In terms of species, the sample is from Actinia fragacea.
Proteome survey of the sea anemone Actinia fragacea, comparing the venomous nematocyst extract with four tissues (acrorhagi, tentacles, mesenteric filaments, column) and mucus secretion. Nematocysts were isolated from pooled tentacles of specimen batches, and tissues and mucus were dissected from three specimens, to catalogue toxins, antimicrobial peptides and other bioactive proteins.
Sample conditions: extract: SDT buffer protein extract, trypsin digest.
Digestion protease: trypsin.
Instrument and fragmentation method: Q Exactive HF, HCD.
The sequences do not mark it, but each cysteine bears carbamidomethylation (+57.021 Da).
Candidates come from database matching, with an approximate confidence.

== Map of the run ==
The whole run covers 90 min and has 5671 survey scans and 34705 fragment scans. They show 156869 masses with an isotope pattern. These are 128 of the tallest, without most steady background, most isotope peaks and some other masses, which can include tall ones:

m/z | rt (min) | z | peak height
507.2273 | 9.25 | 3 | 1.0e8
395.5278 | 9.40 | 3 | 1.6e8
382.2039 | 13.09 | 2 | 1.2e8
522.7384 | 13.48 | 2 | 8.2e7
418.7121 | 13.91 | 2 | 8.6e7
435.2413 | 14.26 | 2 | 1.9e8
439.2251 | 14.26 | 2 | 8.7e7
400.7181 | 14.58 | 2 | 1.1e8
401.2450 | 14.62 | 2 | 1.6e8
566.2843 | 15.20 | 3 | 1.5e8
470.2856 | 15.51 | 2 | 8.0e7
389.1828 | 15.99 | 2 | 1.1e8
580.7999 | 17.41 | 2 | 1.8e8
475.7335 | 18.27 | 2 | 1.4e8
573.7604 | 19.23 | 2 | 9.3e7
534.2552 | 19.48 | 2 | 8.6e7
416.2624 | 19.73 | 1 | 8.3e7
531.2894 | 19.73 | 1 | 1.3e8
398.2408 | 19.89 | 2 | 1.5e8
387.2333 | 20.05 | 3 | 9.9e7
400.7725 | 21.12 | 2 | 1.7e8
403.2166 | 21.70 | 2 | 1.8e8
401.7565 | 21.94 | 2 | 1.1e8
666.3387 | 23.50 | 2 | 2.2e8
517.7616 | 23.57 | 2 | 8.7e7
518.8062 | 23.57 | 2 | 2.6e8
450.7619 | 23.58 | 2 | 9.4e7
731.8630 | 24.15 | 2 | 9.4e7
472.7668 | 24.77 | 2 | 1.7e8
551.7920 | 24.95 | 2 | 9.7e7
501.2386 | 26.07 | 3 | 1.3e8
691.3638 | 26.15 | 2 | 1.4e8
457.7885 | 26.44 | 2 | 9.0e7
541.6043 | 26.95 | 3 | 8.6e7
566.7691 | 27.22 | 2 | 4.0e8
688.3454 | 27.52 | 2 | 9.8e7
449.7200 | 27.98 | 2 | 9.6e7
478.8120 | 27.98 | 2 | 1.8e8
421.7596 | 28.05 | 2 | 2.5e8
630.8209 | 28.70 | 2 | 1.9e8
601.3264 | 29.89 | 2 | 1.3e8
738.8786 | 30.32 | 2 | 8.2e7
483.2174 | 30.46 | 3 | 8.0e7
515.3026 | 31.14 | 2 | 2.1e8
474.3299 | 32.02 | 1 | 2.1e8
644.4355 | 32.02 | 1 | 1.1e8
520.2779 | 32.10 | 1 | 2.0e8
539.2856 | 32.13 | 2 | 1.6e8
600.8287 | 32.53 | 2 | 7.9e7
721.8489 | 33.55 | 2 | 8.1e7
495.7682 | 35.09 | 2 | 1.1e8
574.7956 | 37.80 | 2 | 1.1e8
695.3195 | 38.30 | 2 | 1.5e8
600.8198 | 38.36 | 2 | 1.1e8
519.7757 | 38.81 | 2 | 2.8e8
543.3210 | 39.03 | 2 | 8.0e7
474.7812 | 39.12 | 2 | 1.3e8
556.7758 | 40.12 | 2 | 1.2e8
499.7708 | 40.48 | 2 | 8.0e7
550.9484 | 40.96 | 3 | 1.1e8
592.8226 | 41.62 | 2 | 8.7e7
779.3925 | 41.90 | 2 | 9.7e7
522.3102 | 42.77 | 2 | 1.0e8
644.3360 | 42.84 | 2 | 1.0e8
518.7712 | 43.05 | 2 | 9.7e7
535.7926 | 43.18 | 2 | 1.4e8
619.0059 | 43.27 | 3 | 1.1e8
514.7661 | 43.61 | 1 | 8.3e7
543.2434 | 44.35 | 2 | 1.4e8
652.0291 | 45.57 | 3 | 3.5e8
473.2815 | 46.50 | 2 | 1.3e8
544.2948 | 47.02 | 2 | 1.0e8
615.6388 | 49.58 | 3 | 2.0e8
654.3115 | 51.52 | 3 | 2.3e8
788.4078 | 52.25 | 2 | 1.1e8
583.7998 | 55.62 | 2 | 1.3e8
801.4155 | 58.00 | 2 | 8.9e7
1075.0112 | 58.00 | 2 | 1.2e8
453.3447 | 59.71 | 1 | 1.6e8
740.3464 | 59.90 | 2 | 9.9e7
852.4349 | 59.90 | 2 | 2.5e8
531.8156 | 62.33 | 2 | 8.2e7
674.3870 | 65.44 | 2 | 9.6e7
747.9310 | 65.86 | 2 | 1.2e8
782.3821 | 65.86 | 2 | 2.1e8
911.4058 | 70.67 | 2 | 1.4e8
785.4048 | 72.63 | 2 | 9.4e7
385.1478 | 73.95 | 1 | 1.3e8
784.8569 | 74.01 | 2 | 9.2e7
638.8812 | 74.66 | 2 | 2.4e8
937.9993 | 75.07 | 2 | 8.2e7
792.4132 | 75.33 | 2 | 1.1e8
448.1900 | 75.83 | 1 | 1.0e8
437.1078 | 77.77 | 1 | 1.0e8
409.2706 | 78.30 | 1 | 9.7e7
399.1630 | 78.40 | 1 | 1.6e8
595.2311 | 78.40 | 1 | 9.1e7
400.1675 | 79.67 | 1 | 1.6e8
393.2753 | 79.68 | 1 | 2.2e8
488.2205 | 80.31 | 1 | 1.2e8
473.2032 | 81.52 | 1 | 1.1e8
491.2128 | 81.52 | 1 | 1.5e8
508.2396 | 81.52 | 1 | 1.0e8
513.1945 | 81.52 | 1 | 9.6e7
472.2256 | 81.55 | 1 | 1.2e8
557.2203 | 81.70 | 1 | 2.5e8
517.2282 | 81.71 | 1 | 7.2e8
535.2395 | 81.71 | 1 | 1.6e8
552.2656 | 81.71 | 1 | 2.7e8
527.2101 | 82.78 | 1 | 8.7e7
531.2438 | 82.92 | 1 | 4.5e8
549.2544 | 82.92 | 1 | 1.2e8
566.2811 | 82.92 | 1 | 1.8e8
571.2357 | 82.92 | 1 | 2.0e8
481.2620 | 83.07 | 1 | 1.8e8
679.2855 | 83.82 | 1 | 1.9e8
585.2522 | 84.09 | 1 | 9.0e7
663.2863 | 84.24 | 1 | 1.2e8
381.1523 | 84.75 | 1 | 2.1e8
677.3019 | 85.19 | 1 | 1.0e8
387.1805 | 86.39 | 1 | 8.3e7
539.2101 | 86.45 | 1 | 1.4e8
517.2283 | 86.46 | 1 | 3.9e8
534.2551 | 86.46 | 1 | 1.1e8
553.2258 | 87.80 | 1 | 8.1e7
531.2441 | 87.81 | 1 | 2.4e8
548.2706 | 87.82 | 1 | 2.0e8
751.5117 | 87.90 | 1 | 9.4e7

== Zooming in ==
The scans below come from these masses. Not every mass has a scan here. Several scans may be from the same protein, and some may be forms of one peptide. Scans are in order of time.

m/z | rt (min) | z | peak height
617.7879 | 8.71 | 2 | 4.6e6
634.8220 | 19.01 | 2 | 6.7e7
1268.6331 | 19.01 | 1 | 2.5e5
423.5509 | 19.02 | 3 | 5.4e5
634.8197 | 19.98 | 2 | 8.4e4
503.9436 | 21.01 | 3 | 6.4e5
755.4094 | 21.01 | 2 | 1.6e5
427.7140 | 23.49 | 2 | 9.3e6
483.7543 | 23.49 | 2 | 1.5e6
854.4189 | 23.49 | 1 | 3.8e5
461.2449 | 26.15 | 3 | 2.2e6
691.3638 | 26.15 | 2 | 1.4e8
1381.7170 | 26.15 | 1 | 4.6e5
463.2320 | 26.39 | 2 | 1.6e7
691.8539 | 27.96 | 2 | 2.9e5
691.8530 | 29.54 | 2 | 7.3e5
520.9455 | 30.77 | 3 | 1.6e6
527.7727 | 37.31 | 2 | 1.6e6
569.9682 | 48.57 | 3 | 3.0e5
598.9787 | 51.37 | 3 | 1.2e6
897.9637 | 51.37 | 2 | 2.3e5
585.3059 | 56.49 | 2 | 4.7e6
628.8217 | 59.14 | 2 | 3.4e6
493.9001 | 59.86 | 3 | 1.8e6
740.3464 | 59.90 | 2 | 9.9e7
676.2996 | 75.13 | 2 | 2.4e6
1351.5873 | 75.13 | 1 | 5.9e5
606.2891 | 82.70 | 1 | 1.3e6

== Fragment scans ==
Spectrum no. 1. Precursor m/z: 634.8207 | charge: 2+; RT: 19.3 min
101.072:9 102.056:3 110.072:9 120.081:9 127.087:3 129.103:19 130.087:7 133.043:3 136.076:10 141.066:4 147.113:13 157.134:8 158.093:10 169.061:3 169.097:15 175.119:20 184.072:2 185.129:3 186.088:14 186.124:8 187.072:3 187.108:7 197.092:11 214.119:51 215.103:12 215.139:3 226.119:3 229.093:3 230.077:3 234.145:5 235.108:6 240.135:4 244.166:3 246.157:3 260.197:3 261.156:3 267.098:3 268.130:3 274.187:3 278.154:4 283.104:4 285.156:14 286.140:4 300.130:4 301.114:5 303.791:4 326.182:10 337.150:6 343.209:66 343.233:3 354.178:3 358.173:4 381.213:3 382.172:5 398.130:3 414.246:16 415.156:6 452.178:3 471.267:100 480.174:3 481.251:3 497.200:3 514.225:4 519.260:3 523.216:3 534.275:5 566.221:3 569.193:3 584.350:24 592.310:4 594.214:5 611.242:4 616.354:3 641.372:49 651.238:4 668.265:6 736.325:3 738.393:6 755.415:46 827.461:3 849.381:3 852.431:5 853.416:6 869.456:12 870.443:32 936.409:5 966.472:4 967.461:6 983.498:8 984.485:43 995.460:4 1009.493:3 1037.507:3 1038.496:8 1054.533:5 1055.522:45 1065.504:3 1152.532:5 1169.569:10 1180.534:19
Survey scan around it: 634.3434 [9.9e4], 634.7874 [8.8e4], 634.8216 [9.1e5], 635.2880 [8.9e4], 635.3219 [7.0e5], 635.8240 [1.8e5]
Peak identities: y1 +R 175.12, y2 +A 246.16, y3 +P 343.21, y4 +A 414.25, y5 +G 471.27, y6 +L 584.35, y7 +G 641.37, y8 +N 755.42, y9 +D 870.44, y10 +N 984.49, y11 +A 1055.52, y12 +N 1169.57, b2 +VN 214.12, b3 +A 285.16, b5 +ND 514.23, y1-NH3 158.09, y3-NH3 326.18, y8-NH3 738.39, y9-H2O 852.43, y9-NH3 853.42, y10-H2O 966.47, y10-NH3 967.46, y11-H2O 1037.51, y11-NH3 1038.50, y11-H2O^2+ 519.26, y12-NH3 1152.53, b2-NH3 197.09, b3-NH3 268.13, b4-NH3 382.17, b5-NH3 497.20, b6-NH3 611.24, b7-NH3 668.27, a2 186.12, int AP 169.10, int NA 186.09, int GAP 226.12, int ND 230.08, int APA 240.14, int NAN 300.13, int AND 301.11, int NAND 415.16
Ranked matches:
* VNANDNGLGAPAR (0.99)

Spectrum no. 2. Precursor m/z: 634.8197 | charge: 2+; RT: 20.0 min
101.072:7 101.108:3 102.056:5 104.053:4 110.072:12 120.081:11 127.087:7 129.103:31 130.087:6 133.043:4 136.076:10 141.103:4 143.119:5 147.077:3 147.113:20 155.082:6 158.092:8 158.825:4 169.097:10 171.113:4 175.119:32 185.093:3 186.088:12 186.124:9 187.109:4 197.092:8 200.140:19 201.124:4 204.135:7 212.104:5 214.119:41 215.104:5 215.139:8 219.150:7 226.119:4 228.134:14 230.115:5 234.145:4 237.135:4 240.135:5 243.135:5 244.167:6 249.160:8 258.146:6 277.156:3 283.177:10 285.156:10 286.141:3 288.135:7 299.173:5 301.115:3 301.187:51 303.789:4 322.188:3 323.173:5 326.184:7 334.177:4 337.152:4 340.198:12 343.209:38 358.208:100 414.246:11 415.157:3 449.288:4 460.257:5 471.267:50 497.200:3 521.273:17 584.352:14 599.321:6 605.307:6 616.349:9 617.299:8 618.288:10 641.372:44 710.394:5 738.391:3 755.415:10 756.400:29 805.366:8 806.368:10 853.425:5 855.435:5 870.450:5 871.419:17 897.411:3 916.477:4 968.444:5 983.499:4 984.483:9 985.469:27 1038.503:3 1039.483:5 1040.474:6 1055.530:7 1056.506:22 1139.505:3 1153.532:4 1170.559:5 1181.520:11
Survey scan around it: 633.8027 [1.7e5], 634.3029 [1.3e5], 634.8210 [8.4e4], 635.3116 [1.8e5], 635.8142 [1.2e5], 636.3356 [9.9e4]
The same precursor as scan 1. The peaks in common include scan 1's y4, y5, y6, y7, y8, y9, y10 and y11.
Peak identities: y1 +R 175.12, y3 +PA 343.21, y4 +A 414.25, y5 +G 471.27, y6 +L 584.35, y7 +G 641.37, y8 +N 755.42, y9 +D 870.45, y10 +N 984.48, y11 +A 1055.53, b2 +VN 214.12, b3 +A 285.16, y1-NH3 158.09, y3-NH3 326.18, y8-NH3 738.39, y11-NH3 1038.50, b2-NH3 197.09, b5-NH3 497.20, a2 186.12, int GAP 226.12, int GLG 228.13, int APA 240.14, int GLGA 299.17, int AND 301.12, int NAND 415.16
Ranked matches:
* VNANDNGLGAPAR (0.99)

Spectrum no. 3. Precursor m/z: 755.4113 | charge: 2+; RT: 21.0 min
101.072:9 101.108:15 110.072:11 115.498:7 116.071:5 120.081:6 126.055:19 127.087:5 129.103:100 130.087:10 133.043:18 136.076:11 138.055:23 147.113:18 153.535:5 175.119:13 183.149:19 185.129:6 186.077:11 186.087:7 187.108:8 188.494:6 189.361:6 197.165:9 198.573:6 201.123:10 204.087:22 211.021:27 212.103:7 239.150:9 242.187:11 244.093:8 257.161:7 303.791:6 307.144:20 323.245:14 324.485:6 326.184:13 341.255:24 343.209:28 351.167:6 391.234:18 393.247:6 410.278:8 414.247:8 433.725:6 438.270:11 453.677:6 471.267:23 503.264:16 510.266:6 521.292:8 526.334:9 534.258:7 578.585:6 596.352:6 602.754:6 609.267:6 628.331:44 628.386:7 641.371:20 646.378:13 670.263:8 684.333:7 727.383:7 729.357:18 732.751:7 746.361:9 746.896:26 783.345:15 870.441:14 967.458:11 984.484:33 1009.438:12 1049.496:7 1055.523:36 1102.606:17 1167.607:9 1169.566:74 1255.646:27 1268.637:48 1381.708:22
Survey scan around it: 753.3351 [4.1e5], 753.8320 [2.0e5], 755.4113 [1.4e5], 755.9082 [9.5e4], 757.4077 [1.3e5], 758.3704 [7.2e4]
Against scan 1, this peptide measures about 241.18 Da heavier. The peaks in common include scan 1's y3, y4, y5, y7, y9, y10, y11 and y12. Moved by the same mass: that scan's b3 to 526.33 (b5 here).
Peak identities: y1 +R 175.12, y3 +PA 343.21, y4 +A 414.25, y5 +G 471.27, y7 +GL 641.37, y9 +DN 870.44, y10 +N 984.48, y11 +A 1055.52, y12 +N 1169.57, y13 +V 1268.64, y14 +L 1381.71, b2 +KL 242.19, b3 +V 341.26, b5 +NA 526.33, b12 1167.61, y3-NH3 326.18, y10-NH3 967.46, b3-H2O 323.25, b4-NH3 438.27, a1 101.11, prec-NH3^2+ 746.90
Ranked matches:
* KLVNANDNGLGAPAR (0.99)

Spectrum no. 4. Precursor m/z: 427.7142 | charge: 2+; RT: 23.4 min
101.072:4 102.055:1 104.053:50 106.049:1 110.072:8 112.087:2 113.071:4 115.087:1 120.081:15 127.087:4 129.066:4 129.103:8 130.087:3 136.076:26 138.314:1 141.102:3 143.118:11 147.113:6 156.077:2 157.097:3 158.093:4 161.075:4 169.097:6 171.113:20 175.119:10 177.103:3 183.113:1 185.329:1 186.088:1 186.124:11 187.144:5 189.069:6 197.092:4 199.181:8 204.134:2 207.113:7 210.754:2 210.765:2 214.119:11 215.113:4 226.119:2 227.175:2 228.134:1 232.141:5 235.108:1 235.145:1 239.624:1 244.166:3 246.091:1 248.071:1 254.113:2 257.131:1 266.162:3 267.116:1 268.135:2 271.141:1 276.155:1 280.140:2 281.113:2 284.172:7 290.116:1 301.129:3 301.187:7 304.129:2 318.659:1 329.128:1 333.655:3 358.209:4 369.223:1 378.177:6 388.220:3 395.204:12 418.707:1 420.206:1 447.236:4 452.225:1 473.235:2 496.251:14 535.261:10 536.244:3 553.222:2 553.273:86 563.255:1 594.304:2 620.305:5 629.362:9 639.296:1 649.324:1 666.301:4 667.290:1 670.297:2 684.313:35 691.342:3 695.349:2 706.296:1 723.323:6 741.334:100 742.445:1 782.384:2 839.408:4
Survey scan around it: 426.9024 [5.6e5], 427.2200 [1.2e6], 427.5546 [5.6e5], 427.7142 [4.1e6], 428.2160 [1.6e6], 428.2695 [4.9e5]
Peak identities: y1 +R 175.12, y2 +G 232.14, y3 +Y 395.20, y4 +T 496.25, y5 +G 553.27, y6 +M 684.31, y7 +G 741.33, b2 +LG 171.11, y1-NH3 158.09, y2-NH3 215.11, y3-NH3 378.18, y4-H2O^2+ 239.62, y5-H2O 535.26, y5-NH3 536.24, y5-H2O^2+ 268.14, y6-H2O 666.30, y6-NH3 667.29, y6-H2O^2+ 333.66, y7-H2O 723.32, a2 143.12, prec-H2O^2+ 418.71, int GM-CO 161.08, int GM 189.07, int GMG 246.09, int MGT 290.12, imm(M) 104.05, imm(R-NH3) 112.09, imm(Y) 136.08
Ranked matches:
* LGMGTYGR (0.99)

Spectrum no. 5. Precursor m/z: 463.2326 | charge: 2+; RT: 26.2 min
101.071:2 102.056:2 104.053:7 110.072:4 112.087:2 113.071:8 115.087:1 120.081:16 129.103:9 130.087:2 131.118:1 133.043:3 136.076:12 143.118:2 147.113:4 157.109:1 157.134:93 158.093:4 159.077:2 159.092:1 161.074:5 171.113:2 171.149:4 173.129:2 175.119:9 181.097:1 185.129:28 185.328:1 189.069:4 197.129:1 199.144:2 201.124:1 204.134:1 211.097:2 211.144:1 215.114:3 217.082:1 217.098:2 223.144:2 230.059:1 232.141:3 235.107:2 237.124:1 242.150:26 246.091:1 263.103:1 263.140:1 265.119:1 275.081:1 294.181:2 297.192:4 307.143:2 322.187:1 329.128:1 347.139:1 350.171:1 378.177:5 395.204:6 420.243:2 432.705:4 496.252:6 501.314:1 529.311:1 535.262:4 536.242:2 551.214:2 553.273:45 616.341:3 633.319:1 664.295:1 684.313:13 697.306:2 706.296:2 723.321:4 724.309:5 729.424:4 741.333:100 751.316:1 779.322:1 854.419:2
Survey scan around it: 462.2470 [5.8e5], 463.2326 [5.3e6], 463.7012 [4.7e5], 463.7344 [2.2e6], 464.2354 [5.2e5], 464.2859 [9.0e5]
Compared with scan 4, this peptide measures about 71.04 Da heavier. Recurring here: that scan's y1, y2, y3, y4, y5, y6 and y7. Shifted by that mass: scan 4's b2 to 242.15 (b3 here).
Peak identities: y1 +R 175.12, y2 +G 232.14, y3 +Y 395.20, y4 +T 496.25, y5 +G 553.27, y6 +M 684.31, y7 +G 741.33, y8 +L 854.42, b2 +AL 185.13, b3 +G 242.15, y1-H2O 157.11, y1-NH3 158.09, y2-NH3 215.11, y3-NH3 378.18, y5-H2O 535.26, y5-NH3 536.24, y7-H2O 723.32, y7-NH3 724.31, a2 157.13, int LG-CO 143.12, int GT 159.08, int GM-CO 161.07, int LG 171.11, int GM 189.07, int TY-CO 237.12, int GMG 246.09, int TY 265.12, int GMGT 347.14, imm(M) 104.05, imm(R-NH3) 112.09, imm(Y) 136.08
Ranked matches:
* ALGMGTYGR (0.99)

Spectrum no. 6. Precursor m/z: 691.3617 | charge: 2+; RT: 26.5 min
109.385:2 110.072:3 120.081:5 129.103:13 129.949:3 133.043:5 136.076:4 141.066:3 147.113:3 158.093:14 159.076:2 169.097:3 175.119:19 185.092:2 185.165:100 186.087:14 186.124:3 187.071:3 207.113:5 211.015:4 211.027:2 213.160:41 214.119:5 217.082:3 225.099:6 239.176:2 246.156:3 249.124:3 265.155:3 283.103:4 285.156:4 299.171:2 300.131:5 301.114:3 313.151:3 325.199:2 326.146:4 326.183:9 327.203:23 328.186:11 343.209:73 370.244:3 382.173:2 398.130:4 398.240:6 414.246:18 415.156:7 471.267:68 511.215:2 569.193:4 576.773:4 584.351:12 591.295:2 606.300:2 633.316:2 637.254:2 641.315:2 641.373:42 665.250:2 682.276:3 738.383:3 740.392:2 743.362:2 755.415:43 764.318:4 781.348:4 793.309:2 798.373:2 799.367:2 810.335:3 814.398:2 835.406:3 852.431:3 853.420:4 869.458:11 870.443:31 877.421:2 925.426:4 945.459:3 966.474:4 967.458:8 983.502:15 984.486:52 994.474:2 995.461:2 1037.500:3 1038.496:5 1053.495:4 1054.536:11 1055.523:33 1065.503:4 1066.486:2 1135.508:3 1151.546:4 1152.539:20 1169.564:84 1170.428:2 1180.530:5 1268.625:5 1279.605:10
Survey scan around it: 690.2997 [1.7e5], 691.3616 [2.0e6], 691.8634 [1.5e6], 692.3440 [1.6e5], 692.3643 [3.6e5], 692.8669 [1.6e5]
Compared with scan 1, this peptide measures about 113.08 Da heavier. Recurring here: that scan's y5, y6, y7, y8, y9, y10, y11 and y12. Moved by the same mass: that scan's b2 to 327.20 (b3 here), b3 to 398.24 (b4 here).
Peak identities: y1 +R 175.12, y2 +A 246.16, y3 +P 343.21, y4 +A 414.25, y5 +G 471.27, y6 +L 584.35, y7 +G 641.37, y8 +N 755.42, y9 +D 870.44, y10 +N 984.49, y11 +A 1055.52, y12 +N 1169.56, y13 +V 1268.63, b2 +LV 213.16, b3 +N 327.20, b4 +A 398.24, b8 798.37, y1-NH3 158.09, y3-H2O 325.20, y3-NH3 326.18, y8-NH3 738.38, y9-H2O 852.43, y9-NH3 853.42, y10-H2O 966.47, y10-NH3 967.46, y11-NH3 1038.50, y12-H2O 1151.55, y12-NH3 1152.54, y12-NH3^2+ 576.77, b8-NH3 781.35, a2 185.17, a4 370.24, int AP 169.10, int NA 186.09, int VN-CO 186.12, int VN 214.12, int VNA 285.16, int GLGA 299.17, int NAN 300.13, int AND 301.11, int NAND 415.16
Ranked matches:
* LVNANDNGLGAPAR (0.99)

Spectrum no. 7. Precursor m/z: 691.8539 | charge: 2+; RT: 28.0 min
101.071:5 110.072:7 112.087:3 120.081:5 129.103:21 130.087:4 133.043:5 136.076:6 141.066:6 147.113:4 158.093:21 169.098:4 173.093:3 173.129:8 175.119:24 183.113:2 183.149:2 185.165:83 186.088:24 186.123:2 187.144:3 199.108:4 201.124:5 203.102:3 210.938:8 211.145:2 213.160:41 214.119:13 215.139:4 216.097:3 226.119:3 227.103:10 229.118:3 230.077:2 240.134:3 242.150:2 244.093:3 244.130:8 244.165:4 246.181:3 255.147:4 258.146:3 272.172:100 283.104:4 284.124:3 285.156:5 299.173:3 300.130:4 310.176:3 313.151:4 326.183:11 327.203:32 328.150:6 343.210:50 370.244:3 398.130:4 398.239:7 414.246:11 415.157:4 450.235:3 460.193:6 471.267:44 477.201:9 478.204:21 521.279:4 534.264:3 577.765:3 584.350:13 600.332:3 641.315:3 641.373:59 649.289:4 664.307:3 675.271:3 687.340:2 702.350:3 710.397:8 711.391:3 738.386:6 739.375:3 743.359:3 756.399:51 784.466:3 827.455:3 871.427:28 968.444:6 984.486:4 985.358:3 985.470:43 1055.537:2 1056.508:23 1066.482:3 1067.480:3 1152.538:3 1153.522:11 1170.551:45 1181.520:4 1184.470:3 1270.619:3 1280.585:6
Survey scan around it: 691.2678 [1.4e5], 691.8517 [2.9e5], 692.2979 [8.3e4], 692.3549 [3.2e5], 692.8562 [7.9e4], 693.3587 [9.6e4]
Compared with scan 6, this peptide measures about 0.98 Da heavier. Shared peaks include scan 6's b3, b4, y1, y3, y4, y5, y6 and y7. Moved by the same mass: that scan's y8 to 756.40, y9 to 871.43, y10 to 985.47, y11 to 1056.51, y12 to 1170.55.
Peak identities: y1 +R 175.12, y3 +PA 343.21, y4 +A 414.25, y5 +G 471.27, y6 +L 584.35, y7 +G 641.37, y8 +N(deam) 756.40, y9 +D 871.43, y10 +N 985.47, y11 +A 1056.51, y12 +N 1170.55, b2 +LV 213.16, b3 +N 327.20, b4 +A 398.24, y1-NH3 158.09, y3-NH3 326.18, y8-NH3 739.38, y10-NH3 968.44, y12-H2O 1152.54, y12-NH3 1153.52, b3-NH3 310.18, a2 185.17, a4 370.24, int AP 169.10, int NA 186.09, int VN-CO 186.12, int VN 214.12, int GAP 226.12, int ND 230.08, int APA 240.13, int LGA 242.15, int VNA 285.16, int GLGA 299.17, int NAN 300.13, int NAND 415.16, imm(R-NH3) 112.09
Ranked matches:
* LVNANDN(deam)GLGAPAR (0.99)

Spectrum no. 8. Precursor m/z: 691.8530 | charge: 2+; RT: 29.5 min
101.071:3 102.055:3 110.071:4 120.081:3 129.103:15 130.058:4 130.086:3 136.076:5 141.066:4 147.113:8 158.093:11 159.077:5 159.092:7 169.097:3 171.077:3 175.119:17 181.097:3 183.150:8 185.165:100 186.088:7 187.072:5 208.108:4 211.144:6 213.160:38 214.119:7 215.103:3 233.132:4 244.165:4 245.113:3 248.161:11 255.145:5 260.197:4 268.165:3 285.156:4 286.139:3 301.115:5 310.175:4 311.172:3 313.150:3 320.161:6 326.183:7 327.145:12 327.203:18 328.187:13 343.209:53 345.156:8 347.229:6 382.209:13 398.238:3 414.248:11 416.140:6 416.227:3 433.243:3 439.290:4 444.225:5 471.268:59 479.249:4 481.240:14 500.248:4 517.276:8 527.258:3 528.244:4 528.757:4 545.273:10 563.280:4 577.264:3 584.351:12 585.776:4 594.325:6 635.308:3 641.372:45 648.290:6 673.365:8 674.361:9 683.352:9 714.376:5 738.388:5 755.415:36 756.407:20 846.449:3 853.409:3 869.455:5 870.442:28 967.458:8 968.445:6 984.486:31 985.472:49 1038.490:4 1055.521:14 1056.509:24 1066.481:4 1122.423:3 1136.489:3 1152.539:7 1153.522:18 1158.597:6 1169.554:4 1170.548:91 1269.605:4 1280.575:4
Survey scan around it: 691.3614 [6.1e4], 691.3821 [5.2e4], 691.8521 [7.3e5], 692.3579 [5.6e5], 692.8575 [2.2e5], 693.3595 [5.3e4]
Same precursor as scan 7, but 2 min later. A modification may sit on another residue here, which would move the fragments between the two sites. The peaks in common include scan 7's y3, y4, y5, y6, y7, y10, y11 and y12.
Peak identities: y1 +R 175.12, y3 +PA 343.21, y4 +A 414.25, y5 +G 471.27, y6 +L 584.35, y7 +G 641.37, y8 +N 755.42, y9 +D 870.44, y10 +N(deam) 985.47, y11 +A 1056.51, y11^2+ 528.76, y12 +N 1170.55, y12^2+ 585.78, y13 +V 1269.61, y13^2+ 635.31, b2 +LV 213.16, b3 +N 327.20, b4 +A 398.24, y1-NH3 158.09, y3-NH3 326.18, y8-NH3 738.39, y9-NH3 853.41, y10-H2O 967.46, y10-NH3 968.45, y11-H2O 1038.49, y12-H2O 1152.54, y12-NH3 1153.52, y12-NH3^2+ 577.26, b3-NH3 310.18, a2 185.17, int AN(deam)-CO 159.08, int AP 169.10, int NA 186.09, int AN(deam) 187.07, int VN 214.12, int VNA 285.16, int NAN(deam) 301.12, int NAN(deam)D 416.14
Ranked matches:
* LVNAN(deam)DNGLGAPAR (0.98)

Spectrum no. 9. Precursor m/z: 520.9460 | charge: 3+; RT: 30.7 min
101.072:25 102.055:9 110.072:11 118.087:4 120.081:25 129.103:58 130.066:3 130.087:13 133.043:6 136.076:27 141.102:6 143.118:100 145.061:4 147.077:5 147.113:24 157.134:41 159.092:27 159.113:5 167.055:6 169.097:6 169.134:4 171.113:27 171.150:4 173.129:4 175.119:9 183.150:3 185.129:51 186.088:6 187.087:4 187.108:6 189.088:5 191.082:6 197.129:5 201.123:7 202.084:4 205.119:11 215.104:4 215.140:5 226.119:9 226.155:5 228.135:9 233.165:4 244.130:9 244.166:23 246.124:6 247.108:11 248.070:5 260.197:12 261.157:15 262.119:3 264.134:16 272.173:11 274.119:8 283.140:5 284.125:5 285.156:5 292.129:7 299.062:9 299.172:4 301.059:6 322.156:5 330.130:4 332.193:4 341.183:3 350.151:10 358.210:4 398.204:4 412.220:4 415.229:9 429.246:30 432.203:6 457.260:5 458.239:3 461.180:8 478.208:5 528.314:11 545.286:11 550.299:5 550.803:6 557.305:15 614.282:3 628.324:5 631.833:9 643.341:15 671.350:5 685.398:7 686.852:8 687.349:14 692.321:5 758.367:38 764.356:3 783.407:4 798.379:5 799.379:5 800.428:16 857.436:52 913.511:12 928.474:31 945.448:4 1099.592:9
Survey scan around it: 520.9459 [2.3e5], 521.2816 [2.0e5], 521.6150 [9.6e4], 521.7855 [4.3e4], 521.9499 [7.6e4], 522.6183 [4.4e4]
Peak identities: y1 +K 147.11, y2 +N 261.16, y3 +A 332.19, y4 +P 429.25, y6 +GA 557.31, y7 +K 685.40, y8 +D 800.43, y9 +I 913.51, y9^2+ 457.26, y10 +W 1099.59, y10^2+ 550.30, y11^2+ +Y 631.83, b2 +AV 171.11, b3 +Q 299.17, y1-H2O 129.10, y1-NH3 130.09, y2-NH3 244.13, y4-NH3 412.22, y8-NH3 783.41, y12-H2O^2+ 686.85, y12-NH3^2+ 687.35, a2 143.12, int GAP 226.12, int PAN 283.14, int QYW 478.21, imm(Q) 101.07, imm(Y) 136.08, imm(W) 159.09, y10^2+ isotope 550.80
Ranked matches:
* AVQYWIDKGAPANK (0.99)

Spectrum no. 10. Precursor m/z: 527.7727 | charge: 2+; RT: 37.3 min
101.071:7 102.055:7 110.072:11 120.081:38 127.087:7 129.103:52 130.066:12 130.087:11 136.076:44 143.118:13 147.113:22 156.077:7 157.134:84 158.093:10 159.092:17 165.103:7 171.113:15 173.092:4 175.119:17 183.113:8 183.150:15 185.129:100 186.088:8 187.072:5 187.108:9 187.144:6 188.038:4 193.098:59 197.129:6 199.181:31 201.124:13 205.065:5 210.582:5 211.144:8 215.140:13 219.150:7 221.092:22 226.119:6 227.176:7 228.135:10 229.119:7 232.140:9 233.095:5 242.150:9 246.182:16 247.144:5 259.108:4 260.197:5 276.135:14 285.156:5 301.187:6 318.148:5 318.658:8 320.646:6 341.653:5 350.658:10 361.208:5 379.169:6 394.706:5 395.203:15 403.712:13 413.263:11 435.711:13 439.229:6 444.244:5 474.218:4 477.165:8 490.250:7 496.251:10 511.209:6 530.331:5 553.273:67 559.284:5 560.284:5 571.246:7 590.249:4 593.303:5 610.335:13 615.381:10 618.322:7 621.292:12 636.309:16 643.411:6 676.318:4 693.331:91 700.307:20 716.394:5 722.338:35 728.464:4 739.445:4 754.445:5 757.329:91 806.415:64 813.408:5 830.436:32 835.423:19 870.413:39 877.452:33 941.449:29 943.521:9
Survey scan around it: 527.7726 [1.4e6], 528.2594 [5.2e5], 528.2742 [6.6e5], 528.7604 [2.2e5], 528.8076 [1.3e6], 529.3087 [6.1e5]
Relative to scan 5, the neutral mass is about 129.08 Da heavier. Recurring here: scan 5's y1, y2, y3, y4 and y5. Shifted by that mass: scan 5's y7 to 870.41 (y8 here).
Peak identities: y1 +R 175.12, y2 +G 232.14, y3 +Y 395.20, y4 +T 496.25, y5 +G 553.27, y6 +M(ox) 700.31, y6^2+ 350.66, y7 +G 757.33, y7^2+ 379.17, y8 +L 870.41, y8^2+ 435.71, y9 +A 941.45, b2 +IA 185.13, y1-NH3 158.09, y6-CH4SO 636.31, y6-CH4SO^2+ 318.66, y6-H2O^2+ 341.65, y7-CH4SO 693.33, y8-CH4SO 806.42, y8-CH4SO^2+ 403.71, y9-CH4SO 877.45, a2 157.13, int ALG 242.15, int LGM(ox) 318.15, imm(Y) 136.08
Ranked matches:
* IALGM(ox)GTYGR (0.99)

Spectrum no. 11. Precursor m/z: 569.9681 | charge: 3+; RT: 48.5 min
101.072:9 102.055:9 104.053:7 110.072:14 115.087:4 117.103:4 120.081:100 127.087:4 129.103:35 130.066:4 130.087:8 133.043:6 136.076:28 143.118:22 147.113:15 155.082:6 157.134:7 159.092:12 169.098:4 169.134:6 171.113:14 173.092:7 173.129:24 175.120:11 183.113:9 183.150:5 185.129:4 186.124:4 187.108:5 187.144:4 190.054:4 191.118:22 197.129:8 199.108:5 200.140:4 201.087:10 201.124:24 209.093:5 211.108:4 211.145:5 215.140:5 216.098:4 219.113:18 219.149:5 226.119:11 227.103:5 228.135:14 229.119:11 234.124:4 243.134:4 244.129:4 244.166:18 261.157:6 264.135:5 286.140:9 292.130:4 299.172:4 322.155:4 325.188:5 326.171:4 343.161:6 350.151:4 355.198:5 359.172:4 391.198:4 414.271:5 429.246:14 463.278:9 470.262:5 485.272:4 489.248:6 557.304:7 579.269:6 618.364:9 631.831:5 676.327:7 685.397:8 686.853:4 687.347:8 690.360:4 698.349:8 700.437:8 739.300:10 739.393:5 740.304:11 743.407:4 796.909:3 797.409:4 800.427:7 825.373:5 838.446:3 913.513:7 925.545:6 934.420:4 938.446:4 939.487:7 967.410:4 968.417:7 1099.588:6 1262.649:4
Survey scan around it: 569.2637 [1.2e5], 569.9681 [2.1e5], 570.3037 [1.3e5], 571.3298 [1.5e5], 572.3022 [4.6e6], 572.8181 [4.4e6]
Compared with scan 9, the neutral mass is about 147.07 Da heavier. Recurring here: scan 9's y2, y4, y6, y7, y8, y9, y10 and y11^2+.
Peak identities: y1 +K 147.11, y2 +N 261.16, y4 +PA 429.25, y6 +GA 557.30, y7 +K 685.40, y8 +D 800.43, y9 +I 913.51, y10 +W 1099.59, y11 +Y 1262.65, y11^2+ 631.83, b2 +FA 219.11, y1-H2O 129.10, y1-NH3 130.09, y2-NH3 244.13, y12-H2O^2+ 686.85, y12-NH3^2+ 687.35, a2 191.12, int GAP 226.12, int AVQ 299.17, int VQY 391.20, imm(Q) 101.07, imm(F) 120.08, imm(Y) 136.08, imm(W) 159.09
Ranked matches:
* FAVQYWIDKGAPANK (0.99)

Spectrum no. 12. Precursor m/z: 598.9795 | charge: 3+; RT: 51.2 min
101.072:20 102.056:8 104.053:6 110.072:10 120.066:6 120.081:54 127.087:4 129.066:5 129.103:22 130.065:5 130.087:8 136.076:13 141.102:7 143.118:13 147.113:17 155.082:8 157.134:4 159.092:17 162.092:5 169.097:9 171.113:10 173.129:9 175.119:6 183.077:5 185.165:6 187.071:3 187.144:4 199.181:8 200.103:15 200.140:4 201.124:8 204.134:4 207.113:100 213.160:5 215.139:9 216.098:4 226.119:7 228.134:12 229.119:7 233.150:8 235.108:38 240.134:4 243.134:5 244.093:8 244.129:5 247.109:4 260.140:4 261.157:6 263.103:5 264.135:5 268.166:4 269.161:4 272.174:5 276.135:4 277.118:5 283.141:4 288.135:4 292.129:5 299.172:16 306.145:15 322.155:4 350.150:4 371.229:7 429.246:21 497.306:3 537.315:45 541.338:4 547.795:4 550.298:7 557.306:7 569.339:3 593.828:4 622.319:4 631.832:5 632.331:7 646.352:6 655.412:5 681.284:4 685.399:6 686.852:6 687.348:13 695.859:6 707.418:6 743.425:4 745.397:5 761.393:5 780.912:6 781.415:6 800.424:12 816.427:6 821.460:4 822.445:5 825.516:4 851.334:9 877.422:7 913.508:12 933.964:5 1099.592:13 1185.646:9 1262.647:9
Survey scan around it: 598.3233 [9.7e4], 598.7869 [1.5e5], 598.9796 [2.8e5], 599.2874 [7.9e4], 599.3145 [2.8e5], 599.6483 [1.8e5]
Against scan 11, the neutral mass is about 87.03 Da heavier. The peaks in common include scan 11's y4, y6, y7, y8, y9, y10, y11 and y11^2+. Shifted by that mass: scan 11's b2 to 306.15 (b3 here).
Peak identities: y1 +K 147.11, y2 +N 261.16, y4 +PA 429.25, y6 +GA 557.31, y7 +K 685.40, y8 +D 800.42, y9 +I 913.51, y10 +W 1099.59, y10^2+ 550.30, y11 +Y 1262.65, y11^2+ 631.83, y12^2+ +Q 695.86, y13^2+ +V 745.40, y14^2+ +A 780.91, b2 +SF 235.11, b3 +A 306.15, y1-H2O 129.10, y1-NH3 130.09, y2-NH3 244.13, y12-H2O^2+ 686.85, y12-NH3^2+ 687.35, b3-H2O 288.14, a2 207.11, int GA 129.07, int AP-CO 141.10, int AV-CO 143.12, int AP 169.10, int AV 171.11, int VQ-CO 200.14, int ID-CO 201.12, int GAP 226.12, int VQ 228.13, int ID 229.12, int APA 240.13, int QY-CO 264.14, int PAN 283.14, int QY 292.13, int AVQ 299.17, int YW-CO 322.16, int YW 350.15, imm(Q) 101.07, imm(F) 120.08, imm(Y) 136.08, imm(W) 159.09, y11^2+ isotope 632.33, y14^2+ isotope 781.42
Ranked matches:
* SFAVQYWIDKGAPANK (0.99)

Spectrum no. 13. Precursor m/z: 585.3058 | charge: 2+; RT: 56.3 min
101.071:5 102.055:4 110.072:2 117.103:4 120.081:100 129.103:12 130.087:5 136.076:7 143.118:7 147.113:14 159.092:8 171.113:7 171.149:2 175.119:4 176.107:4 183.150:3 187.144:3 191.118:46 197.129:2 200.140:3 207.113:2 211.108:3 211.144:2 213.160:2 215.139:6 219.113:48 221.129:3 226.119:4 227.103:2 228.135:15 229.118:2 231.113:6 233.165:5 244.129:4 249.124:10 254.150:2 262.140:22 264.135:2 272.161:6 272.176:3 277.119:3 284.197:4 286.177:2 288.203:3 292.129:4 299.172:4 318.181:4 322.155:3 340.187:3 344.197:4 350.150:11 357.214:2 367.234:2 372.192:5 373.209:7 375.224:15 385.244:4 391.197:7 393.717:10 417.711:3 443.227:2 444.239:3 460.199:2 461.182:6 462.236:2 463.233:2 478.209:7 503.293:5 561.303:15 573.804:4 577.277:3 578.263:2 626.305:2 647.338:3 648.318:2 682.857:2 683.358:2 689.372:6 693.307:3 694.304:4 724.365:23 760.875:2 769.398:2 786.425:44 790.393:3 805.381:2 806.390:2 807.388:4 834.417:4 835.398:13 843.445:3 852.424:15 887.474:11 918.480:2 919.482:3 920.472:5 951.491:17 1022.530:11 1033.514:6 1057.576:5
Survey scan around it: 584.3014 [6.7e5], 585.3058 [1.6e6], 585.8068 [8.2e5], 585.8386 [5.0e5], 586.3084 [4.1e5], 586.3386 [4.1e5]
Compared with scan 11, the neutral mass is about 538.29 Da lighter. Recurring here: scan 11's b2 and y1. Moved by the same mass: scan 11's y8 to 262.14 (y2 here), y9 to 375.22 (y3 here), y10 to 561.30 (y4 here), y11 to 724.37 (y5 here).
Peak identities: y1 +K 147.11, y2 +D 262.14, y3 +I 375.22, y4 +W 561.30, y5 +Y 724.37, y6 +Q 852.42, y7 +V 951.49, y8 +A 1022.53, b2 +FA 219.11, b3 +V 318.18, y1-H2O 129.10, y1-NH3 130.09, y2-H2O 244.13, y3-H2O 357.21, y6-H2O 834.42, y6-NH3 835.40, y6-H2O^2+ 417.71, a2 191.12, int AV-CO 143.12, int AV 171.11, int VQ-CO 200.14, int VQ 228.14, int ID 229.12, int QY-CO 264.14, int QY 292.13, int AVQ 299.17, int YW-CO 322.16, int YW 350.15, int VQY 391.20, int AVQY 462.24, int YWI 463.23, int QYW 478.21, int VQYW 577.28, int YWID 578.26, imm(Q) 101.07, imm(F) 120.08, imm(Y) 136.08, imm(W) 159.09
Ranked matches:
* FAVQYWIDK (0.99)

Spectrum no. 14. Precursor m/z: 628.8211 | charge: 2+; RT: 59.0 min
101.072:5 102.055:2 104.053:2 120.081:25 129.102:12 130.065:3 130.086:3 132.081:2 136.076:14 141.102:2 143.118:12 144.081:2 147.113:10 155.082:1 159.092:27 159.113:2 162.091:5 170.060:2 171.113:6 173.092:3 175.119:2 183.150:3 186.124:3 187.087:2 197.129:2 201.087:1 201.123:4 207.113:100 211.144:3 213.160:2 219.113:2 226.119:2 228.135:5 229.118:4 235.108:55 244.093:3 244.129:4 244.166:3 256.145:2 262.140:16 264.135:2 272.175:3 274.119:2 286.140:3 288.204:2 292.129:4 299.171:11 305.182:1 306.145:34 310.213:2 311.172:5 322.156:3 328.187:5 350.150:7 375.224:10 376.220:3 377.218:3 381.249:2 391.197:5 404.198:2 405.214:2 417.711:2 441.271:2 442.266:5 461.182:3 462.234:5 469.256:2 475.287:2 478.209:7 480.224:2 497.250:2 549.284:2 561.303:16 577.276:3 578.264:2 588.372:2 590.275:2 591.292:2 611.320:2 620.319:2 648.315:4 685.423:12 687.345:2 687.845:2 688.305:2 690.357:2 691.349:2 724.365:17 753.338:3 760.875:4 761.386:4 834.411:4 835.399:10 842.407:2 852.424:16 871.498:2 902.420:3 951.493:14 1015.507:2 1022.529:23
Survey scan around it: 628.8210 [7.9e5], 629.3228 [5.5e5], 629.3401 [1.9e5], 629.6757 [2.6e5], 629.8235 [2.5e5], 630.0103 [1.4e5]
Against scan 13, the neutral mass is about 87.03 Da heavier. Shared peaks include scan 13's y1, y2, y3, y4, y5, y6, y7 and y8. Moved by the same mass: that scan's b2 to 306.15 (b3 here), b3 to 405.21 (b4 here).
Peak identities: y1 +K 147.11, y2 +D 262.14, y3 +I 375.22, y4 +W 561.30, y5 +Y 724.37, y6 +Q 852.42, y7 +V 951.49, y8 +A 1022.53, b2 +SF 235.11, b3 +A 306.15, b4 +V 405.21, y1-H2O 129.10, y1-NH3 130.09, y2-H2O 244.13, y6-H2O 834.41, y6-NH3 835.40, y6-H2O^2+ 417.71, a2 207.11, a4 377.22, int AV-CO 143.12, int AV 171.11, int ID-CO 201.12, int FA 219.11, int VQ 228.14, int ID 229.12, int QY-CO 264.14, int QY 292.13, int AVQ 299.17, int YW-CO 322.16, int YW 350.15, int VQY 391.20, int AVQY 462.23, int QYW 478.21, int VQYW 577.28, int YWID 578.26, int QYWI 591.29, imm(Q) 101.07, imm(F) 120.08, imm(Y) 136.08, imm(W) 159.09
Ranked matches:
* SFAVQYWIDK (0.99)

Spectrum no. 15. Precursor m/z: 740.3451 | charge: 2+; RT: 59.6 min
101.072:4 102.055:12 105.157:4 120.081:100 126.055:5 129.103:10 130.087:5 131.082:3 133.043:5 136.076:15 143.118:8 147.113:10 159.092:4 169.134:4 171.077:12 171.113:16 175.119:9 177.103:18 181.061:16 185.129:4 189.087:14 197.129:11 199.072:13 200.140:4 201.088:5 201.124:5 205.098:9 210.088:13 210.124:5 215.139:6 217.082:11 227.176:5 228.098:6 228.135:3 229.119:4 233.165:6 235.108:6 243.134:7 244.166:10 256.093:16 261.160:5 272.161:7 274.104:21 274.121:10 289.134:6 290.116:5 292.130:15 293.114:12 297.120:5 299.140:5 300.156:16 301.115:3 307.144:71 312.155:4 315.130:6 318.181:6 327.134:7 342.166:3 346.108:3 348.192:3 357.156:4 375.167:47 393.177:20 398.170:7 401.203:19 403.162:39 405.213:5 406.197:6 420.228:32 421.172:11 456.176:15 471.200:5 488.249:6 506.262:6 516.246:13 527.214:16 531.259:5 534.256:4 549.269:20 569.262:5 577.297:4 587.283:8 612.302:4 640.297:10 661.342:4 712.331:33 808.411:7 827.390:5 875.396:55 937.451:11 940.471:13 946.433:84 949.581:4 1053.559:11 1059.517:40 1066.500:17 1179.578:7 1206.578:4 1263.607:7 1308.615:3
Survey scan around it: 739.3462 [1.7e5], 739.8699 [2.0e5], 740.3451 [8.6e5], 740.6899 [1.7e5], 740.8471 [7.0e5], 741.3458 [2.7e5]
Peak identities: y1 +K 147.11, y2 +C 307.14, y3 +I 420.23, y4 +E 549.27, y5 +Y 712.33, y6 +Y 875.40, y7 +A 946.43, y8 +L 1059.52, y9 +F 1206.58, y10 +G 1263.61, b2 +ES 217.08, b3 +G 274.10, b4 +F 421.17, b5 +L 534.26, y1-H2O 129.10, y1-NH3 130.09, y2-H2O 289.13, y2-NH3 290.12, y4-H2O 531.26, b2-H2O 199.07, b3-H2O 256.09, b4-H2O 403.16, b5-H2O 516.25, b6-H2O 587.28, a1 102.06, a2 189.09, a4 393.18, a5 506.26, int GF-CO 177.10, int LA 185.13, int GF 205.10, int EI-CO 215.14, int FL-CO 233.17, int AY 235.11, int EI 243.13, int FL 261.16, int IC 274.12, int SGF 292.13, int YE 293.11, int YY-CO 299.14, int GFL 318.18, int YY 327.13, int LAY 348.19, int AYY 398.17, int SGFL 405.21, int YEI 406.20, int YYE 456.18, int AYYE 527.21, int YYEI 569.26, imm(F) 120.08, imm(C(cam)) 133.04, imm(Y) 136.08
Ranked matches:
* ESGFLAYYEICK (0.99)

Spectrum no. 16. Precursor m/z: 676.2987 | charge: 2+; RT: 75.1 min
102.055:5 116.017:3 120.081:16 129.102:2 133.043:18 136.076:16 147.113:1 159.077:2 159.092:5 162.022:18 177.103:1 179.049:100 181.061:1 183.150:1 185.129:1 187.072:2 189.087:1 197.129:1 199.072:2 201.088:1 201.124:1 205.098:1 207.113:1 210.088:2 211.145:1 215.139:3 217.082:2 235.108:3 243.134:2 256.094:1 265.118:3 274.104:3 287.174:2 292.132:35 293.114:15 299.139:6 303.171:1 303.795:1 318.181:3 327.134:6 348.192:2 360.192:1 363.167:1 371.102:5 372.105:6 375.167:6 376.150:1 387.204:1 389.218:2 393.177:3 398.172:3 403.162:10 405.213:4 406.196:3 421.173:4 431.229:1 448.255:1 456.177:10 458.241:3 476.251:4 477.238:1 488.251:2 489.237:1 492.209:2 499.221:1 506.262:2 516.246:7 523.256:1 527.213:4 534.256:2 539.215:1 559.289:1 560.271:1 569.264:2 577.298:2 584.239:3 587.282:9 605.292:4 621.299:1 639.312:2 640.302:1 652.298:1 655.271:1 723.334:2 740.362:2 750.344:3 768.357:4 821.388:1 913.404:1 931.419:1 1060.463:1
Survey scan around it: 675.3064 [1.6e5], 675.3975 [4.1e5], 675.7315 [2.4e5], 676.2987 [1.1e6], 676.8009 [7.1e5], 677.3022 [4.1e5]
Compared with scan 15, the neutral mass is about 128.09 Da lighter. Recurring here: scan 15's b2, b3, b4 and b5. Shifted by that mass: that scan's y2 to 179.05 (y1 here), y3 to 292.13 (y2 here), y5 to 584.24 (y4 here).
Peak identities: y1 +C 179.05, y2 +I 292.13, y4 +YE 584.24, b2 +ES 217.08, b3 +G 274.10, b4 +F 421.17, b5 +L 534.26, b6 +A 605.29, b7 +Y 768.36, b8 +Y 931.42, b9 +E 1060.46, b2-H2O 199.07, b3-H2O 256.09, b4-H2O 403.16, b5-H2O 516.25, b6-H2O 587.28, b7-H2O 750.34, b8-H2O 913.40, a1 102.06, a2 189.09, a4 393.18, a5 506.26, a6 577.30, a7 740.36, int GF-CO 177.10, int LA 185.13, int GF 205.10, int AY-CO 207.11, int EI-CO 215.14, int AY 235.11, int EI 243.13, int YE-CO 265.12, int YE 293.11, int YY-CO 299.14, int GFL 318.18, int YY 327.13, int LAY 348.19, int GFLA 389.22, int AYY 398.17, int SGFL 405.21, int YEI 406.20, int YYE 456.18, int AYYE 527.21, int YYEI 569.26, imm(F) 120.08, imm(C(cam)) 133.04, imm(Y) 136.08
Ranked matches:
* ESGFLAYYEIC (0.99)

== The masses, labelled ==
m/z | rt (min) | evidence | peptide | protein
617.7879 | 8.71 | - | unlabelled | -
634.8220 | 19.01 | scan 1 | VNANDNGLGAPAR | Acidic mammalian chitinase-like (A0A6P8J1N3)
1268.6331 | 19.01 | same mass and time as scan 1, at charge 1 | VNANDNGLGAPAR | Acidic mammalian chitinase-like (A0A6P8J1N3)
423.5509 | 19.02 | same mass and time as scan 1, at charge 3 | VNANDNGLGAPAR | Acidic mammalian chitinase-like (A0A6P8J1N3)
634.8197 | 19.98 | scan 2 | VNANDNGLGAPAR | Acidic mammalian chitinase-like (A0A6P8J1N3)
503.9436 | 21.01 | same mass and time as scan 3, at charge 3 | KLVNANDNGLGAPAR | Acidic mammalian chitinase-like (A0A6P8J1N3)
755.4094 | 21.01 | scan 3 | KLVNANDNGLGAPAR | Acidic mammalian chitinase-like (A0A6P8J1N3)
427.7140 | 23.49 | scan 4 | LGMGTYGR | Acidic mammalian chitinase-like (A0A6P8J1N3)
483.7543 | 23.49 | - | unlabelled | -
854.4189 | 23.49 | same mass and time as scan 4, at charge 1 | LGMGTYGR | Acidic mammalian chitinase-like (A0A6P8J1N3)
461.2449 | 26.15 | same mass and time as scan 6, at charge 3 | LVNANDNGLGAPAR | Acidic mammalian chitinase-like (A0A6P8J1N3)
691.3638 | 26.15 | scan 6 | LVNANDNGLGAPAR | Acidic mammalian chitinase-like (A0A6P8J1N3)
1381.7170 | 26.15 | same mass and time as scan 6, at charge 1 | LVNANDNGLGAPAR | Acidic mammalian chitinase-like (A0A6P8J1N3)
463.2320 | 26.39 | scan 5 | ALGMGTYGR | Acidic mammalian chitinase-like (A0A6P8J1N3)
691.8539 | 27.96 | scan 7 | LVNANDN(deam)GLGAPAR | Acidic mammalian chitinase-like (A0A6P8J1N3)
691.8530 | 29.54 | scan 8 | LVNAN(deam)DNGLGAPAR | Acidic mammalian chitinase-like (A0A6P8J1N3)
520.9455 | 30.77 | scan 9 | AVQYWIDKGAPANK | Acidic mammalian chitinase-like (A0A6P8J1N3)
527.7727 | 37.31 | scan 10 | IALGM(ox)GTYGR | Acidic mammalian chitinase-like (A0A6P8J1N3)
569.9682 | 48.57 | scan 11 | FAVQYWIDKGAPANK | Acidic mammalian chitinase-like (A0A6P8J1N3)
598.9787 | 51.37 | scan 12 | SFAVQYWIDKGAPANK | Acidic mammalian chitinase-like (A0A6P8J1N3)
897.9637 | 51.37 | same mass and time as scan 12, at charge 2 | SFAVQYWIDKGAPANK | Acidic mammalian chitinase-like (A0A6P8J1N3)
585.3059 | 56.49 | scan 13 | FAVQYWIDK | Acidic mammalian chitinase-like (A0A6P8J1N3)
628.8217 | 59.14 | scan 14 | SFAVQYWIDK | Acidic mammalian chitinase-like (A0A6P8J1N3)
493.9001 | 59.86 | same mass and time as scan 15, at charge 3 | ESGFLAYYEICK | Acidic mammalian chitinase-like (A0A6P8J1N3)
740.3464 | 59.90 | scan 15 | ESGFLAYYEICK | Acidic mammalian chitinase-like (A0A6P8J1N3)
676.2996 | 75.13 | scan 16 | ESGFLAYYEIC | Acidic mammalian chitinase-like (A0A6P8J1N3)
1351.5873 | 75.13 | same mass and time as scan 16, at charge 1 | ESGFLAYYEIC | Acidic mammalian chitinase-like (A0A6P8J1N3)
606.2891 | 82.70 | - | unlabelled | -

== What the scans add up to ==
- Scans 1, 2, 3, 4, 5, 6, 7, 8, 9, 10, 11, 12, 13, 14, 15 and 16: 13 peptides of Acidic mammalian chitinase-like (LOC116307680, A0A6P8J1N3, Actinia tenebrosa). These scans cover residues 242-267, 270-284 and 295-306 of its 453 residues.